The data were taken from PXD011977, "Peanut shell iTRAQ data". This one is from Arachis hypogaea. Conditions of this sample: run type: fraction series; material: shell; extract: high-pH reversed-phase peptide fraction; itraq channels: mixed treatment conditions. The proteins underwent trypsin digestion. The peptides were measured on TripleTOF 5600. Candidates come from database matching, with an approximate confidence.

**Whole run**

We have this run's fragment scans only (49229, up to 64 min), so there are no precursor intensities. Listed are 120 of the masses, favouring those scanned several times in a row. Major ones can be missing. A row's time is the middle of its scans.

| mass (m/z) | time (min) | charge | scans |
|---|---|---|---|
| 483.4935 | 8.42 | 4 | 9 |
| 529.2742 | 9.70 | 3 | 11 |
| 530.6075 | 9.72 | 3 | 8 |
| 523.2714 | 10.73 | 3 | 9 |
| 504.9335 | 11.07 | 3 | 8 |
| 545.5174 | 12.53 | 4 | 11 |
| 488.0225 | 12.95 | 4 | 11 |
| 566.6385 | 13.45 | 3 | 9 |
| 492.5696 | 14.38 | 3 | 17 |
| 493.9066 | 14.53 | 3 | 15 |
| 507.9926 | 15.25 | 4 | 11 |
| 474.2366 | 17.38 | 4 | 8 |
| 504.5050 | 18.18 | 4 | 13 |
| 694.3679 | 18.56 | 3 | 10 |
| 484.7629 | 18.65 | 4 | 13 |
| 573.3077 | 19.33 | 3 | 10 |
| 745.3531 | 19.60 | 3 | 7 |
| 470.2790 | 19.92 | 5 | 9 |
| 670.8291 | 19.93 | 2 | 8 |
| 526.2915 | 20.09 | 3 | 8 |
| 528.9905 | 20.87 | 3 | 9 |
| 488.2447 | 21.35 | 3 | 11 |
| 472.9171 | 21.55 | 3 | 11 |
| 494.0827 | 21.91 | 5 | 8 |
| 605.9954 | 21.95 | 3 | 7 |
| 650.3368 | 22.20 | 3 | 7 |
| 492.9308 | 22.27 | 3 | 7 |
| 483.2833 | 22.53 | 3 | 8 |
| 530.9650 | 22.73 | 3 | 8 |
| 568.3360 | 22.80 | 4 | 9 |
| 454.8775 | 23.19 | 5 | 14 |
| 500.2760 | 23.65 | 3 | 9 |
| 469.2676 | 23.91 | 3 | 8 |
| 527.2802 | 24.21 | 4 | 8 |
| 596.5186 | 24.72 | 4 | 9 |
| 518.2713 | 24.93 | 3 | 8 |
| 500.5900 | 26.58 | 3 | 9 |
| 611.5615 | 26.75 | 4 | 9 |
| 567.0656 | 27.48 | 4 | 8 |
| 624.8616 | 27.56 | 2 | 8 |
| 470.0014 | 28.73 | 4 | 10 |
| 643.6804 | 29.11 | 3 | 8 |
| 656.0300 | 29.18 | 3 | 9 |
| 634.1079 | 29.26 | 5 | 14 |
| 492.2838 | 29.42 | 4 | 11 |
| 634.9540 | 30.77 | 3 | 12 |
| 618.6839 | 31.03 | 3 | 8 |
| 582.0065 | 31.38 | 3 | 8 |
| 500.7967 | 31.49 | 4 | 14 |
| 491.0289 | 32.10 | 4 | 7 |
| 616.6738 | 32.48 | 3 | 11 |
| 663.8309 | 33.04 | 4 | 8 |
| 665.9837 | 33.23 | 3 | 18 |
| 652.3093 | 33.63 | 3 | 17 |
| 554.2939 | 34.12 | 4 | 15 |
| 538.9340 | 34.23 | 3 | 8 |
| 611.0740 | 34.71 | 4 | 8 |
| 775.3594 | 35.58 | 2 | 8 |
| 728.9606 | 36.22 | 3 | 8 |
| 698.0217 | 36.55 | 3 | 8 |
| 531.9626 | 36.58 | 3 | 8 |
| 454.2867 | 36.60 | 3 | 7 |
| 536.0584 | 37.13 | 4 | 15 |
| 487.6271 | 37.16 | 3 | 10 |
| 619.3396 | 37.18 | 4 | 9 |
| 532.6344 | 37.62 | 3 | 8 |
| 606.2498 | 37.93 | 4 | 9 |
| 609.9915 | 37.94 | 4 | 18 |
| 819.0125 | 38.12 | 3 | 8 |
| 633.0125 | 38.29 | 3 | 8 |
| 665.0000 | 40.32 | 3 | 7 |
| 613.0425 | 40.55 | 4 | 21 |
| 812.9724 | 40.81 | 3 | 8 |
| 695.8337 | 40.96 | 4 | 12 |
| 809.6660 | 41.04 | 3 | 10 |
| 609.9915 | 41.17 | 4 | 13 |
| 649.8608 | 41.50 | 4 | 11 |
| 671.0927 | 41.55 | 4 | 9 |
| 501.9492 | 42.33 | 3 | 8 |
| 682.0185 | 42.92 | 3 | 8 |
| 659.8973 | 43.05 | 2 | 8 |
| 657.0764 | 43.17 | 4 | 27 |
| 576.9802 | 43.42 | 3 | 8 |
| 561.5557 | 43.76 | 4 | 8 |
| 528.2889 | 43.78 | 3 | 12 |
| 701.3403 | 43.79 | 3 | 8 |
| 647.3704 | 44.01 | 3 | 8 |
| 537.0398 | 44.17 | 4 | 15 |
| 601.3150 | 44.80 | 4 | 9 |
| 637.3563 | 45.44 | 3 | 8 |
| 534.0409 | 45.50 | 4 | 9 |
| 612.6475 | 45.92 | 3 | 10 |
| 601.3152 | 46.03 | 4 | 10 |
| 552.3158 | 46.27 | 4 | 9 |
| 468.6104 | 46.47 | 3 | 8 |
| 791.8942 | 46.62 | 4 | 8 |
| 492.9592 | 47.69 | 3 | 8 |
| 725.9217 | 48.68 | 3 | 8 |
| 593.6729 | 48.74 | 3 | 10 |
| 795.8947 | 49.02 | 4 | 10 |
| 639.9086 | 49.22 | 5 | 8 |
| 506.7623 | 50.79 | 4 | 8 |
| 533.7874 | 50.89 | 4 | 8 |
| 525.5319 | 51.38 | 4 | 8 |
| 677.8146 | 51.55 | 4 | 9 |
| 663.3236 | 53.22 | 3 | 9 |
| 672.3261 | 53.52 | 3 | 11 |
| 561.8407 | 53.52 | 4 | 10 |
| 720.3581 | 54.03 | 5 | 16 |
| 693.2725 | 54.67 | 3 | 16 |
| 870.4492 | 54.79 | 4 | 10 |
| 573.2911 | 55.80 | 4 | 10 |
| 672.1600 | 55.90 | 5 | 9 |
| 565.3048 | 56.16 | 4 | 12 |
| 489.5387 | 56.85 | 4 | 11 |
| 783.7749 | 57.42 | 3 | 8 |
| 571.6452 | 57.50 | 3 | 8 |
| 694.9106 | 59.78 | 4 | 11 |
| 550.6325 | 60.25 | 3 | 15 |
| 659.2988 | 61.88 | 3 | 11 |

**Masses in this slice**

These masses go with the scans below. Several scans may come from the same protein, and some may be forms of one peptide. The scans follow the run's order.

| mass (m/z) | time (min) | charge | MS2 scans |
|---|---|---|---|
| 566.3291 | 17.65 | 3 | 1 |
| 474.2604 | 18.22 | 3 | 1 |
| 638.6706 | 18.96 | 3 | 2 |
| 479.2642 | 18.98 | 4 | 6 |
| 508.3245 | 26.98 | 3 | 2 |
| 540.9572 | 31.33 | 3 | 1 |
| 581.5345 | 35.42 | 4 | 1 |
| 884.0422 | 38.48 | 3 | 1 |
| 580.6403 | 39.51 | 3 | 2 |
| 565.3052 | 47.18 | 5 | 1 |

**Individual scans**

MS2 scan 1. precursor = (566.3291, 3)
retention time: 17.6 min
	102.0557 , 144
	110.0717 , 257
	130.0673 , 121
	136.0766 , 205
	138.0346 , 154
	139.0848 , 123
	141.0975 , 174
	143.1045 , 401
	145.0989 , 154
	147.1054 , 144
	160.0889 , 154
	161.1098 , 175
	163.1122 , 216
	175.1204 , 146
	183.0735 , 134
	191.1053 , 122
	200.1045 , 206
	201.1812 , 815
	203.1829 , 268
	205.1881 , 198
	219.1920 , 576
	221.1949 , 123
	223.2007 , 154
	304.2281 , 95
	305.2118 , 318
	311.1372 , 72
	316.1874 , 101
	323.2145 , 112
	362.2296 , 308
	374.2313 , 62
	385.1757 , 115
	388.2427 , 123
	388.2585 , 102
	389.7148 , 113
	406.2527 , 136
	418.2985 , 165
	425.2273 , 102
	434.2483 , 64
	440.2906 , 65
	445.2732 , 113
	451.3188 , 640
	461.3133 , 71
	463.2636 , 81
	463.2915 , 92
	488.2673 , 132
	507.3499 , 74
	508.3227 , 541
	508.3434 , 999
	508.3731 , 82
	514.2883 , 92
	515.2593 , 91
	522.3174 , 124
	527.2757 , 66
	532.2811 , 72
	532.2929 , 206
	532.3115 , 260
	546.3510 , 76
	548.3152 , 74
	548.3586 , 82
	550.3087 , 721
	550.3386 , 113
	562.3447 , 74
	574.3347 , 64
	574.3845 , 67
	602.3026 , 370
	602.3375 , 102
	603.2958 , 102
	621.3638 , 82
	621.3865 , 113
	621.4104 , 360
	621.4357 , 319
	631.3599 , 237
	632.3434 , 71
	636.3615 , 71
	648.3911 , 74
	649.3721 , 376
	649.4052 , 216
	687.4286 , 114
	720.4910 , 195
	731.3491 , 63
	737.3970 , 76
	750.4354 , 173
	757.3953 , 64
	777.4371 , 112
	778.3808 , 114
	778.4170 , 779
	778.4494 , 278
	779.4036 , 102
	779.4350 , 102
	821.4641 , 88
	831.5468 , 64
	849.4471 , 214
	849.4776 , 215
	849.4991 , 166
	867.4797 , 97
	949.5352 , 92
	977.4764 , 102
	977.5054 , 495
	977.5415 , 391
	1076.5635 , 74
Peptide call: [iTRAQ8plex]-GTSVEAQVLGK[iTRAQ8plex] (confidence 0.99)
Annotated peaks: 451.3188 [y(1) +K[iTRAQ8plex]]; 508.3434 [y(2) +G]; 621.4357 [y(3) +L]; 720.4910 [y(4) +V]; 574.3347 [y(8)^2]; 362.2296 [b(1) +[iTRAQ8plex]-G]; 463.2915 [b(2) +T]; 550.3087 [b(3) +S]; 649.3721 [b(4) +V]; 778.4170 [b(5) +E]; 849.4471 [b(6) +A]; 977.5054 [b(7) +Q]; 1076.5635 [b(8) +V]; 831.5468 [y(5)-NH3]; 445.2732 [b(2)-H2O]; 532.3115 [b(3)-H2O]; 631.3599 [b(4)-H2O]; 522.3174 [a(3)]; 621.3865 [a(4)]; 821.4641 [a(6)]; 102.0557 [immonium E]; 305.2118 [whole tag]

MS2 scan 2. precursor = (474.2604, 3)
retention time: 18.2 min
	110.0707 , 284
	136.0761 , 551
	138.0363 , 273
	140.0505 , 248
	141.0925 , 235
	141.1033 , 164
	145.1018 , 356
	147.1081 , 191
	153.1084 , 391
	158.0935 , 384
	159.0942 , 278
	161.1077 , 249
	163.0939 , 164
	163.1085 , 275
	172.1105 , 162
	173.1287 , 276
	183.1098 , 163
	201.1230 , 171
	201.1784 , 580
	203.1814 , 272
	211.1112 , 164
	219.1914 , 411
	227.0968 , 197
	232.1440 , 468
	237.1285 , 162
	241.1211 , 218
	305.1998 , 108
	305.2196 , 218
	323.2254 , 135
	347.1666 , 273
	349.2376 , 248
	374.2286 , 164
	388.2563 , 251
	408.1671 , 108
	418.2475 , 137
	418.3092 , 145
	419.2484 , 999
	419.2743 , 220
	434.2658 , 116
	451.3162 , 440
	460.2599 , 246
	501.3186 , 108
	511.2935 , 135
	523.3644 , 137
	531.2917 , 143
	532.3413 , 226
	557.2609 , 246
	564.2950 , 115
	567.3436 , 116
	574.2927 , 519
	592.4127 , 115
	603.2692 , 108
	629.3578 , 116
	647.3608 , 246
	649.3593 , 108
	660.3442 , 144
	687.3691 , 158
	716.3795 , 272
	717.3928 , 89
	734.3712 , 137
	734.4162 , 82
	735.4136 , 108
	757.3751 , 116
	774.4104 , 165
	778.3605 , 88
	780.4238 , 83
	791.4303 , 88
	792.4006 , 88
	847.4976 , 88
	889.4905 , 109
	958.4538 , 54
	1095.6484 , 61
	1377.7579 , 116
Peptide call: [iTRAQ8plex]-NLDSLNIDGR (confidence 0.99)
Annotated peaks: 232.1440 [y(2) +GR]; 347.1666 [y(3) +D]; 460.2599 [y(4) +I]; 574.2927 [y(5) +N]; 687.3691 [y(6) +L]; 774.4104 [y(7) +S]; 419.2484 [b(1) +[iTRAQ8plex]-N]; 532.3413 [b(2) +L]; 647.3608 [b(3) +D]; 734.4162 [b(4) +S]; 847.4976 [b(5) +L]; 158.0935 [y(1)-NH3]; 557.2609 [y(5)-NH3]; 757.3751 [y(7)-NH3]; 629.3578 [b(3)-H2O]; 716.3795 [b(4)-H2O]; 717.3928 [b(4)-NH3]

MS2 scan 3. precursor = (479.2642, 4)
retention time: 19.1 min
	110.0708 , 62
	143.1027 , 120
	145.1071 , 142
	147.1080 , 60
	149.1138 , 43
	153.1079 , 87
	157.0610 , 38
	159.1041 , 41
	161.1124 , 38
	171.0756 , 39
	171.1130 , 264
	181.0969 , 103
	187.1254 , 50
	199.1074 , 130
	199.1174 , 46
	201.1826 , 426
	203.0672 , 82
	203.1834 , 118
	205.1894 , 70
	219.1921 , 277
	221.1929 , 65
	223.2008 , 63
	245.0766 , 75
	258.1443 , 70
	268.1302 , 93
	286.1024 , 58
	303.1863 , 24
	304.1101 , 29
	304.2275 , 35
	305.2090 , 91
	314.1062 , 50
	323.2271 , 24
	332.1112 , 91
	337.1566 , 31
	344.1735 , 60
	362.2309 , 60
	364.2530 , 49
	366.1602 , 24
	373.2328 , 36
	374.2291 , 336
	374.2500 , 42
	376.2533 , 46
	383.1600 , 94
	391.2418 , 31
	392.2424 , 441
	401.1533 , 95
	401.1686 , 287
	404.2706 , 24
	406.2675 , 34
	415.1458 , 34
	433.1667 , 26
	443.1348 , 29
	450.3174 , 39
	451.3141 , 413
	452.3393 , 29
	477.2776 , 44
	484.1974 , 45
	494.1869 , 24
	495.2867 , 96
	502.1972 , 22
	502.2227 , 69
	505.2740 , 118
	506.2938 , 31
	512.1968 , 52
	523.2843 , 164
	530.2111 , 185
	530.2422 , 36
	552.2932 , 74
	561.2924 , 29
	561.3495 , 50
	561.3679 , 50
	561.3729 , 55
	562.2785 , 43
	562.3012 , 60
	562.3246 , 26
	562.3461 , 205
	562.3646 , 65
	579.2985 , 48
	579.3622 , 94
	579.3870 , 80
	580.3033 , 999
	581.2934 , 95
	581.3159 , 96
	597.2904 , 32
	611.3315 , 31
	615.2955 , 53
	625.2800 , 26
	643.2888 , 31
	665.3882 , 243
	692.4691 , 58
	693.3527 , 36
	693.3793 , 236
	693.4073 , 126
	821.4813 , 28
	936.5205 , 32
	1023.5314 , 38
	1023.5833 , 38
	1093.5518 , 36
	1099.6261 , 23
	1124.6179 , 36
Peptide call: [iTRAQ8plex]-SMGLPTSDELQK[iTRAQ8plex] (confidence 0.99)
Annotated peaks: 451.3141 [y(1) +K[iTRAQ8plex]]; 579.3870 [y(2) +Q]; 692.4691 [y(3) +L]; 821.4813 [y(4) +E]; 936.5205 [y(5) +D]; 1023.5833 [y(6) +S]; 1124.6179 [y(7) +T]; 611.3315 [y(8)^2 +P]; 392.2424 [b(1) +[iTRAQ8plex]-S]; 523.2843 [b(2) +M]; 580.3033 [b(3) +G]; 693.3793 [b(4) +L]; 1093.5518 [b(8)]; 561.3679 [y(2)-H2O]; 562.3461 [y(2)-NH3]; 505.2740 [b(2)-H2O]; 562.3012 [b(3)-H2O]; 364.2530 [a(1)]; 495.2867 [a(2)]; 552.2932 [a(3)]; 665.3882 [a(4)]; 286.1024 [int. TSD-H2O]; 304.1101 [int. TSD]; 332.1112 [int. SDE]; 401.1686 [int. PTSD]; 530.2111 [int. PTSDE]; 643.2888 [int. PTSDEL]; 305.2090 [whole tag]; 581.3159 [b(3)+i]

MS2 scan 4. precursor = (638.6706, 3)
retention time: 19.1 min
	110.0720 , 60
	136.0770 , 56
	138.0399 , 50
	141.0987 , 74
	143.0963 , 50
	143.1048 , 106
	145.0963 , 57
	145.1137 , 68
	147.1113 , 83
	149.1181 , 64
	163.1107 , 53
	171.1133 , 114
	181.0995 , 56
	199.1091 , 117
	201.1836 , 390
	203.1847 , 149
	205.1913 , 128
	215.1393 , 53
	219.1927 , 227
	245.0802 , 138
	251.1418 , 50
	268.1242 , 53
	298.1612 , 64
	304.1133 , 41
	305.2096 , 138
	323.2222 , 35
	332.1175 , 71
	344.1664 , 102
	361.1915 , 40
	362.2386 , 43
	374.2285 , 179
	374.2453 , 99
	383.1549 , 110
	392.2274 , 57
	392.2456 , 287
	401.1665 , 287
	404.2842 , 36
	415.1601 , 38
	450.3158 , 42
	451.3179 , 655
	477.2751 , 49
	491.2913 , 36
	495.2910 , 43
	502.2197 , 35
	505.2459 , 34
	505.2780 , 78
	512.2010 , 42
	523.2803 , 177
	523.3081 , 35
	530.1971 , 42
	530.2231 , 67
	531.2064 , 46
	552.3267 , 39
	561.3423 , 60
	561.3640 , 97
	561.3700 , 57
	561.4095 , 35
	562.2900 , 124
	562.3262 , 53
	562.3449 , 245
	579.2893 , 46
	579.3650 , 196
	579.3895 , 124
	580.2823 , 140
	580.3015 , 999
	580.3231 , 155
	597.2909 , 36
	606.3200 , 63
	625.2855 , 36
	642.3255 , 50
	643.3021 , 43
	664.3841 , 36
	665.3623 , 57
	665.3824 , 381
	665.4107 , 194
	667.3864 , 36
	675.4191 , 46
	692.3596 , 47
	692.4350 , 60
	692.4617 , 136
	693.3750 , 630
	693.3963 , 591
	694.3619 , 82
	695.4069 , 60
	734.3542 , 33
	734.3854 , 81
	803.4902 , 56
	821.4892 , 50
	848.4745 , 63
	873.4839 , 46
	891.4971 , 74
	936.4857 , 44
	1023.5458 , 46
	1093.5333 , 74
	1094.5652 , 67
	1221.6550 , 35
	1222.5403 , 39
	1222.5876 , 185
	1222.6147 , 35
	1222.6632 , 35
The same neutral mass as scan 3, in a different charge state and at about the same time. Shared peaks include scan 3's b(1), b(2), b(3), b(8), y(1), y(3) and y(4).
Peptide call: [iTRAQ8plex]-SMGLPTSDELQK[iTRAQ8plex] (confidence 0.99)
Annotated peaks: 451.3179 [y(1) +K[iTRAQ8plex]]; 579.3650 [y(2) +Q]; 692.4617 [y(3) +L]; 821.4892 [y(4) +E]; 1023.5458 [y(6) +SD]; 1221.6550 [y(8) +PT]; 392.2456 [b(1) +[iTRAQ8plex]-S]; 523.2803 [b(2) +M]; 580.3015 [b(3) +G]; 693.3963 [b(4) +L]; 891.4971 [b(6) +PT]; 1093.5333 [b(8) +SD]; 1222.5876 [b(9) +E]; 561.3640 [y(2)-H2O]; 562.3449 [y(2)-NH3]; 675.4191 [y(3)-NH3]; 803.4902 [y(4)-H2O]; 505.2780 [b(2)-H2O]; 562.2900 [b(3)-H2O]; 873.4839 [b(6)-H2O]; 495.2910 [a(2)]; 552.3267 [a(3)]; 665.3824 [a(4)]; 304.1133 [int. TSD]; 401.1665 [int. PTSD]; 305.2096 [whole tag]

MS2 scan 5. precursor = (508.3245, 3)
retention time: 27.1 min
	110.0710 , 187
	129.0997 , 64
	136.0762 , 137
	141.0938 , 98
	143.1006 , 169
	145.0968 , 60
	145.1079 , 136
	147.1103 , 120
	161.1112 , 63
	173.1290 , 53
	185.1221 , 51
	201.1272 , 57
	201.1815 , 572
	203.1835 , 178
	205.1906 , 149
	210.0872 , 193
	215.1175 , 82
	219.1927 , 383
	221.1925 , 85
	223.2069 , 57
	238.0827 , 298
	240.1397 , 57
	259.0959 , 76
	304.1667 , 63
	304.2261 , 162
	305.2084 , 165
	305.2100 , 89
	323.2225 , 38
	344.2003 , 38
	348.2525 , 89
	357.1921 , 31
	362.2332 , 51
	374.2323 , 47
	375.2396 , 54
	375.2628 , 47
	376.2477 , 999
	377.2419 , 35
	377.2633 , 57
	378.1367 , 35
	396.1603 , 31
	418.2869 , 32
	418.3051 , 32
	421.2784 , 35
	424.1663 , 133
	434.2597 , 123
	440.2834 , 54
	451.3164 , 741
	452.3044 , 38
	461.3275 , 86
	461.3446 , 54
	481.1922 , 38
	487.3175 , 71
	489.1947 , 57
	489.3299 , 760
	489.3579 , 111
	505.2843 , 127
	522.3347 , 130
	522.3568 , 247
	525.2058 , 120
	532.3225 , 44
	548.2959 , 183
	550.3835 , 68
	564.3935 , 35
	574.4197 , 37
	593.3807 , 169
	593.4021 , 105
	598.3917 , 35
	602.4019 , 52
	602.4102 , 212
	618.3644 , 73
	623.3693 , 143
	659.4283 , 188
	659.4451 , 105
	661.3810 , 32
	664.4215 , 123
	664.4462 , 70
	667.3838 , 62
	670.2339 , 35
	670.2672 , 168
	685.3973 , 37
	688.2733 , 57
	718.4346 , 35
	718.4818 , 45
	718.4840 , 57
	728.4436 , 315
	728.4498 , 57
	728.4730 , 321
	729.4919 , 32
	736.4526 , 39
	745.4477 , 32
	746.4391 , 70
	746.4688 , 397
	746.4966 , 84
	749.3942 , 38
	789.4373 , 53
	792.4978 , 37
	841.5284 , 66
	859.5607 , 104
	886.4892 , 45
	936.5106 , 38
Peptide call: [iTRAQ8plex]-AILGSLAAAK[iTRAQ8plex] (confidence 0.99)
Annotated peaks: 451.3164 [y(1) +K[iTRAQ8plex]]; 522.3568 [y(2) +A]; 593.4021 [y(3) +A]; 664.4215 [y(4) +A]; 376.2477 [b(1) +[iTRAQ8plex]-A]; 489.3299 [b(2) +I]; 602.4102 [b(3) +L]; 659.4451 [b(4) +G]; 746.4688 [b(5) +S]; 859.5607 [b(6) +L]; 728.4498 [b(5)-H2O]; 841.5284 [b(6)-H2O]; 348.2525 [a(1)]; 461.3446 [a(2)]; 574.4197 [a(3)]; 718.4818 [a(5)]; 305.2100 [whole tag]

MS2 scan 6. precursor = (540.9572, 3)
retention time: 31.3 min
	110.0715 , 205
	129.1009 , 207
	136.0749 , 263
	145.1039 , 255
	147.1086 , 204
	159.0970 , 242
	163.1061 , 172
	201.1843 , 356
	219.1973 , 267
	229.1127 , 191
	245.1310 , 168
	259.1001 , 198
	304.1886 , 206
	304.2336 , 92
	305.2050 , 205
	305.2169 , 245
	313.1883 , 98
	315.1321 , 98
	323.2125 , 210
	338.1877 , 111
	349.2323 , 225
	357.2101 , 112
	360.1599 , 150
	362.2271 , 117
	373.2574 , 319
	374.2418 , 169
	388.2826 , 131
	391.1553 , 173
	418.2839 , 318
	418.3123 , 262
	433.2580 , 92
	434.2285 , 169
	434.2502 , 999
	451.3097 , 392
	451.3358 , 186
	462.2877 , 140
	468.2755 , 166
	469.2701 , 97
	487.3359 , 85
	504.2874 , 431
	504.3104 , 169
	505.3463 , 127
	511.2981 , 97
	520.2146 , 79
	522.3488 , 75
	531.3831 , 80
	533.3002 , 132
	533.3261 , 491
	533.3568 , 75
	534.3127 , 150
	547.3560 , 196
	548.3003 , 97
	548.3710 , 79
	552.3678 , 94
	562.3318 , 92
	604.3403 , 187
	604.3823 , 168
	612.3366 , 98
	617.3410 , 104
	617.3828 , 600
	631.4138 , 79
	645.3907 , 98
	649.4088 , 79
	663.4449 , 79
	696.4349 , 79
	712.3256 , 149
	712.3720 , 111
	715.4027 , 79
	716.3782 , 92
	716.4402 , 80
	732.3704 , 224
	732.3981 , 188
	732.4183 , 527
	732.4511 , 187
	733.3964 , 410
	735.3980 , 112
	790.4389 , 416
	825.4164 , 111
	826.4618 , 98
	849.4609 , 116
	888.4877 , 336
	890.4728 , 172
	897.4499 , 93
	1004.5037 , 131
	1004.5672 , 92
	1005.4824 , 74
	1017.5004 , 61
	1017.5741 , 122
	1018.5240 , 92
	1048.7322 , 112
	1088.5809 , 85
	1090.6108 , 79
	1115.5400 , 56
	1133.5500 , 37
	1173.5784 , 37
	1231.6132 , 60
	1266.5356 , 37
Peptide call: [iTRAQ8plex]-EVAEGVDLMVVR (confidence 0.99)
Annotated peaks: 373.2574 [y(3) +VVR]; 504.2874 [y(4) +M]; 617.3828 [y(5) +L]; 732.3981 [y(6) +D]; 888.4877 [y(8) +GV]; 1017.5741 [y(9) +E]; 1088.5809 [y(10) +A]; 434.2502 [b(1) +[iTRAQ8plex]-E]; 533.3261 [b(2) +V]; 604.3403 [b(3) +A]; 733.3964 [b(4) +E]; 790.4389 [b(5) +G]; 1004.5037 [b(7) +VD]; 715.4027 [b(4)-H2O]; 505.3463 [a(2)]; 360.1599 [int. DLM]; 305.2050 [whole tag]

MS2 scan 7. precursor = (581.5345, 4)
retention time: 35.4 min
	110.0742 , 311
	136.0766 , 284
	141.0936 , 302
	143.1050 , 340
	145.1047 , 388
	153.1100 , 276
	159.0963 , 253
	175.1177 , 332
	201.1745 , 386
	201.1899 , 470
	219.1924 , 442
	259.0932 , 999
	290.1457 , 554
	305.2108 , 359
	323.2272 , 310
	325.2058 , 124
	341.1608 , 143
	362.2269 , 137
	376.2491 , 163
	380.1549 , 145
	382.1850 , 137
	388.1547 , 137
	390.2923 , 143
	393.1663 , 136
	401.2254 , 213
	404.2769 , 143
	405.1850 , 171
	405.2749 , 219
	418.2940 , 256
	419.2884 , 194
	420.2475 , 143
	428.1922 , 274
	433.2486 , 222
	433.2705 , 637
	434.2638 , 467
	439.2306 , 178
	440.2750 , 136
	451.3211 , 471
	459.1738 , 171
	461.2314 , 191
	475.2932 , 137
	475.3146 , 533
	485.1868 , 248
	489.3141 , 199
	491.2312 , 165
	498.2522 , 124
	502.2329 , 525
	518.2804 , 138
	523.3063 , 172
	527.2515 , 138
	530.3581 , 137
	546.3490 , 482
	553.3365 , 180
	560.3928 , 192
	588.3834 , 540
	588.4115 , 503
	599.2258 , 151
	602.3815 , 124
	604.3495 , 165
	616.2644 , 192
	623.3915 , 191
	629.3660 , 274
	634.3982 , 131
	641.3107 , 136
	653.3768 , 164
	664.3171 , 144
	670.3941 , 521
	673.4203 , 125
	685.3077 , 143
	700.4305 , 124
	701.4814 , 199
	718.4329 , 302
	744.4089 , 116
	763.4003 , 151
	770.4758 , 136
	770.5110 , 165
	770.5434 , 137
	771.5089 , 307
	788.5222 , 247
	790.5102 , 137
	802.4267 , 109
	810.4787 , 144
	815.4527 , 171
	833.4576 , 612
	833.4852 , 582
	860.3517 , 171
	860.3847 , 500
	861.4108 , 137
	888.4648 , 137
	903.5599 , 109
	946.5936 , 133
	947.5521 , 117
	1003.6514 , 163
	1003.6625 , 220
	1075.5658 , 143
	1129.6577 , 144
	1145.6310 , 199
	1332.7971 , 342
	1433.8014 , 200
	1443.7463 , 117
Peptide call: [iTRAQ8plex]-QLTADLEAAGSTPFNPDDR selected as M+1 (confidence 0.99)
Annotated peaks: 175.1177 [y(1) +R]; 290.1457 [y(2) +D]; 502.2329 [y(4) +PD]; 616.2644 [y(5) +N]; 860.3847 [y(7) +PF]; 433.2705 [b(1) +[iTRAQ8plex]-Q]; 546.3490 [b(2) +L]; 718.4329 [b(4) +TA]; 833.4576 [b(5) +D]; 1075.5658 [b(7) +LE]; 388.1547 [y(3)-NH3]; 485.1868 [y(4)-NH3]; 599.2258 [y(5)-NH3]; 700.4305 [b(4)-H2O]; 815.4527 [b(5)-H2O]; 405.2749 [a(1)]; 305.2108 [whole tag]

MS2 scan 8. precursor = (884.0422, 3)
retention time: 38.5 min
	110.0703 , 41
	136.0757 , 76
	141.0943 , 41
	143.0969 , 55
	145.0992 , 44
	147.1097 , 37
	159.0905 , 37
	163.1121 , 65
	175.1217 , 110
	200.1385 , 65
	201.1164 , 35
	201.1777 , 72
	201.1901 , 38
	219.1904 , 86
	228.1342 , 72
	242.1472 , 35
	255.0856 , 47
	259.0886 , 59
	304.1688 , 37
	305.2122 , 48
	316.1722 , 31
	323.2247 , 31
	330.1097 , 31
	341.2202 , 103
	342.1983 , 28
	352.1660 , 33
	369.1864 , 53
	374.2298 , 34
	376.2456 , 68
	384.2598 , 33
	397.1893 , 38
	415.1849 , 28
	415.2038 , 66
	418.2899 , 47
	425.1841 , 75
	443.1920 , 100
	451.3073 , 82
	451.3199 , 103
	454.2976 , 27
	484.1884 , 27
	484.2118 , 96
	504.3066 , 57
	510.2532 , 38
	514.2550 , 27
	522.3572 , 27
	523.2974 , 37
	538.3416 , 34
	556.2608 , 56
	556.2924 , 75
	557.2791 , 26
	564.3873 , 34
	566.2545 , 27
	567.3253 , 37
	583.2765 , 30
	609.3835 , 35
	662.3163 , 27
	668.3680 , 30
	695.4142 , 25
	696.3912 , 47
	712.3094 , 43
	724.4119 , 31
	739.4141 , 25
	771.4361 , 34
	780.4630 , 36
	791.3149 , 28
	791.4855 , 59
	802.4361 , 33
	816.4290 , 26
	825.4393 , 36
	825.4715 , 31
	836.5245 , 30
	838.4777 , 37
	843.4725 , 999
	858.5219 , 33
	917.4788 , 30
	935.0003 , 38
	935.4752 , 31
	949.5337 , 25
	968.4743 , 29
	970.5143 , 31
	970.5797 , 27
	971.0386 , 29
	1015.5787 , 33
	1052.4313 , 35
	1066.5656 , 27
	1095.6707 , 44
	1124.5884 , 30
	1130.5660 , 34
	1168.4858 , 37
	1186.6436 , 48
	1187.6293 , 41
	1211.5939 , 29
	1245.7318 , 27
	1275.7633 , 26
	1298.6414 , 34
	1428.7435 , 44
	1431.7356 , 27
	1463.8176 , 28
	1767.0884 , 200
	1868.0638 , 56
Peptide call: unassigned

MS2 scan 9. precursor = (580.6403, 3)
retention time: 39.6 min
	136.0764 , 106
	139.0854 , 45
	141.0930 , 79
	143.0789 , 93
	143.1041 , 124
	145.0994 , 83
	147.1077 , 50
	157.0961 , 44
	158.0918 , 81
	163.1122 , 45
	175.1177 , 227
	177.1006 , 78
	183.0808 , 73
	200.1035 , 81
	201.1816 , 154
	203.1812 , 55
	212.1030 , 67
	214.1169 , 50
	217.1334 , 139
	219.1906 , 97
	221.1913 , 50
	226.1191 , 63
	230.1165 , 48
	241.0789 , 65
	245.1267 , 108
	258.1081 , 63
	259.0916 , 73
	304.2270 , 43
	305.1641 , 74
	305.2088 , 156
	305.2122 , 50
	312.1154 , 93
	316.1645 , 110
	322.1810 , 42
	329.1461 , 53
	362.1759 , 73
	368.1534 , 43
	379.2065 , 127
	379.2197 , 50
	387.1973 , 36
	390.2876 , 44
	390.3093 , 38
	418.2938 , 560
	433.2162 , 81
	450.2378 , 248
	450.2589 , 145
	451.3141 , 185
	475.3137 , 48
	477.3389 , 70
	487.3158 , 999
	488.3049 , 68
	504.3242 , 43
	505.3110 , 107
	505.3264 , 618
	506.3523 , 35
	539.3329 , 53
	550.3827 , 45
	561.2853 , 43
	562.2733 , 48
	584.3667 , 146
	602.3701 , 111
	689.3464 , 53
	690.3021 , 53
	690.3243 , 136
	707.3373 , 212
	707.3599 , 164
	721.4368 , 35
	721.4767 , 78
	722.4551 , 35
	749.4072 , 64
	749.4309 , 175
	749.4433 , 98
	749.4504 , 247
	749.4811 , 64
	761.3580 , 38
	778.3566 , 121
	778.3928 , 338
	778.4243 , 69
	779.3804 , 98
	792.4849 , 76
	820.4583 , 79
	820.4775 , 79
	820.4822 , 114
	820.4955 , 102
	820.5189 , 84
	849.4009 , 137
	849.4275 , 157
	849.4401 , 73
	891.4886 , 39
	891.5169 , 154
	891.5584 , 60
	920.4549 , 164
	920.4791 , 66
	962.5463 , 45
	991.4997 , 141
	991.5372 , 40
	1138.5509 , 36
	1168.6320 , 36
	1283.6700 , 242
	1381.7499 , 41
Peptide call: [iTRAQ8plex]-LSPFAAAAQEAGFR (confidence 0.99)
Annotated peaks: 175.1177 [y(1) +R]; 322.1810 [y(2) +F]; 379.2065 [y(3) +G]; 450.2378 [y(4) +A]; 707.3373 [y(6) +QE]; 778.3928 [y(7) +A]; 849.4275 [y(8) +A]; 920.4549 [y(9) +A]; 991.4997 [y(10) +A]; 1138.5509 [y(11) +F]; 418.2938 [b(1) +[iTRAQ8plex]-L]; 505.3264 [b(2) +S]; 602.3701 [b(3) +P]; 749.4504 [b(4) +F]; 820.4822 [b(5) +A]; 891.5169 [b(6) +A]; 962.5463 [b(7) +A]; 158.0918 [y(1)-NH3]; 305.1641 [y(2)-NH3]; 362.1759 [y(3)-NH3]; 433.2162 [y(4)-NH3]; 561.2853 [y(5)-H2O]; 562.2733 [y(5)-NH3]; 689.3464 [y(6)-H2O]; 690.3243 [y(6)-NH3]; 761.3580 [y(7)-NH3]; 487.3158 [b(2)-H2O]; 584.3667 [b(3)-H2O]; 390.3093 [a(1)]; 477.3389 [a(2)]; 792.4849 [a(5)]; 143.0789 [int. AA]; 200.1035 [int. AQ]; 214.1169 [int. AAA]; 217.1334 [int. PF-CO]; 230.1165 [int. QE-CO]; 245.1267 [int. PF]; 258.1081 [int. QE]; 316.1645 [int. PFA]; 329.1461 [int. AQE]; 387.1973 [int. PFAA]; 305.2122 [whole tag]

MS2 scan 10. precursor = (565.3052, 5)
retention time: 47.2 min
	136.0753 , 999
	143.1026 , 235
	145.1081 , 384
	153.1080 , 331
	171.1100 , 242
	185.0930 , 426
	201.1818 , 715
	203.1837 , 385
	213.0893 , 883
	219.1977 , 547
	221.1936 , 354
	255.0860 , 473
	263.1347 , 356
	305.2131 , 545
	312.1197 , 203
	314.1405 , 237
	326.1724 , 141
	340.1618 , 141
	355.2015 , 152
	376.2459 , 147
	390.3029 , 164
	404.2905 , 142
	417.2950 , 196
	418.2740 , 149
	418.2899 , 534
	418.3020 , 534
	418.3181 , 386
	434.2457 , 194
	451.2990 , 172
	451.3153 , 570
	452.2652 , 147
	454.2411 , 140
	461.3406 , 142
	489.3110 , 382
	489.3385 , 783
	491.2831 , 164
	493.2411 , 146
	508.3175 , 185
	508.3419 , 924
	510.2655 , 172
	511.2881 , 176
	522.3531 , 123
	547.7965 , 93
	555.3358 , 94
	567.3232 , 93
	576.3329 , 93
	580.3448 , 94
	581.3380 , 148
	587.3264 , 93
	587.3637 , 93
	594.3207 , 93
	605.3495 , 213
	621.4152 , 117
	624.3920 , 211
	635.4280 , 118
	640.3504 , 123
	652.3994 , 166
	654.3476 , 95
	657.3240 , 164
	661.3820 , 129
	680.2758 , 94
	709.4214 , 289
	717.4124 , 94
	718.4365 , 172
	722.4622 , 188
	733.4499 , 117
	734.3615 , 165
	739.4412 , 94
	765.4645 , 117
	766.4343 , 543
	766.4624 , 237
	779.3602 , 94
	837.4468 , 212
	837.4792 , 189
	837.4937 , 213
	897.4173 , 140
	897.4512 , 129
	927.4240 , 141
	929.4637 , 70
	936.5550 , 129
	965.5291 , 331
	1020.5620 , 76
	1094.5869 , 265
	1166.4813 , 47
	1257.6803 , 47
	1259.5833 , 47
Peptide call: [iTRAQ8plex]-LAYGGAQEYFGIVPDLTTLGK[iTRAQ8plex] selected as M+1 (confidence 0.99)
Annotated peaks: 451.3153 [y(1) +K[iTRAQ8plex]]; 508.3419 [y(2) +G]; 621.4152 [y(3) +L]; 722.4622 [y(4) +T]; 624.3920 [y(9)^2]; 418.3020 [b(1) +[iTRAQ8plex]-L]; 489.3385 [b(2) +A]; 652.3994 [b(3) +Y]; 709.4214 [b(4) +G]; 766.4343 [b(5) +G]; 837.4792 [b(6) +A]; 965.5291 [b(7) +Q]; 1094.5869 [b(8) +E]; 1257.6803 [b(9) +Y]; 390.3029 [a(1)]; 461.3406 [a(2)]; 326.1724 [int. PDL]; 136.0753 [immonium Y]; 305.2131 [whole tag]

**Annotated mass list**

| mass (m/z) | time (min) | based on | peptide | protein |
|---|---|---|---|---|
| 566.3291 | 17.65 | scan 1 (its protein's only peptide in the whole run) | [iTRAQ8plex]-GTSVEAQVLGK[iTRAQ8plex] | Uncharacterized protein (A0A445AUZ9) (rests on one peptide) |
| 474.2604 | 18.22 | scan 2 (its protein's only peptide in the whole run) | [iTRAQ8plex]-NLDSLNIDGR | Enoyl reductase (ER) domain-containing protein (A0A444WY58) (rests on one peptide) |
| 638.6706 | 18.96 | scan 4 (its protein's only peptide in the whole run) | [iTRAQ8plex]-SMGLPTSDELQK[iTRAQ8plex] | CS domain-containing protein (A0A445BSD7) (rests on one peptide) |
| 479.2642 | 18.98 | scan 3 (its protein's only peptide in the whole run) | [iTRAQ8plex]-SMGLPTSDELQK[iTRAQ8plex] | CS domain-containing protein (A0A445BSD7) (rests on one peptide) |
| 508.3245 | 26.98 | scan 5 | [iTRAQ8plex]-AILGSLAAAK[iTRAQ8plex] | Carbonic anhydrase (A0A444ZV68) |
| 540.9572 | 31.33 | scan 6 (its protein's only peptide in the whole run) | [iTRAQ8plex]-EVAEGVDLMVVR | Isopropylmalate dehydrogenase-like domain-containing protein (A0A445CCC7) (rests on one peptide) |
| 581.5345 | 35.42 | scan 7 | [iTRAQ8plex]-QLTADLEAAGSTPFNPDDR selected as M+1 | Carbonic anhydrase (A0A444ZV68) |
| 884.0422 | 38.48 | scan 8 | not assigned | - |
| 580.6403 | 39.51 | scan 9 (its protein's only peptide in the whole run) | [iTRAQ8plex]-LSPFAAAAQEAGFR | Protein phosphatase (A0A444Z9R9) (rests on one peptide) |
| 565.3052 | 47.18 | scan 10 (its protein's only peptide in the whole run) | [iTRAQ8plex]-LAYGGAQEYFGIVPDLTTLGK[iTRAQ8plex] selected as M+1 | glutamate-1-semialdehyde 2,1-aminomutase (A0A445CJQ6) (rests on one peptide) |

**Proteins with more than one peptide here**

- Scans 5 and 7: 2 peptides of Carbonic anhydrase (Ahy_B03g062761, A0A444ZV68). These scans cover residues 44-53 and 56-74 of its 280 residues.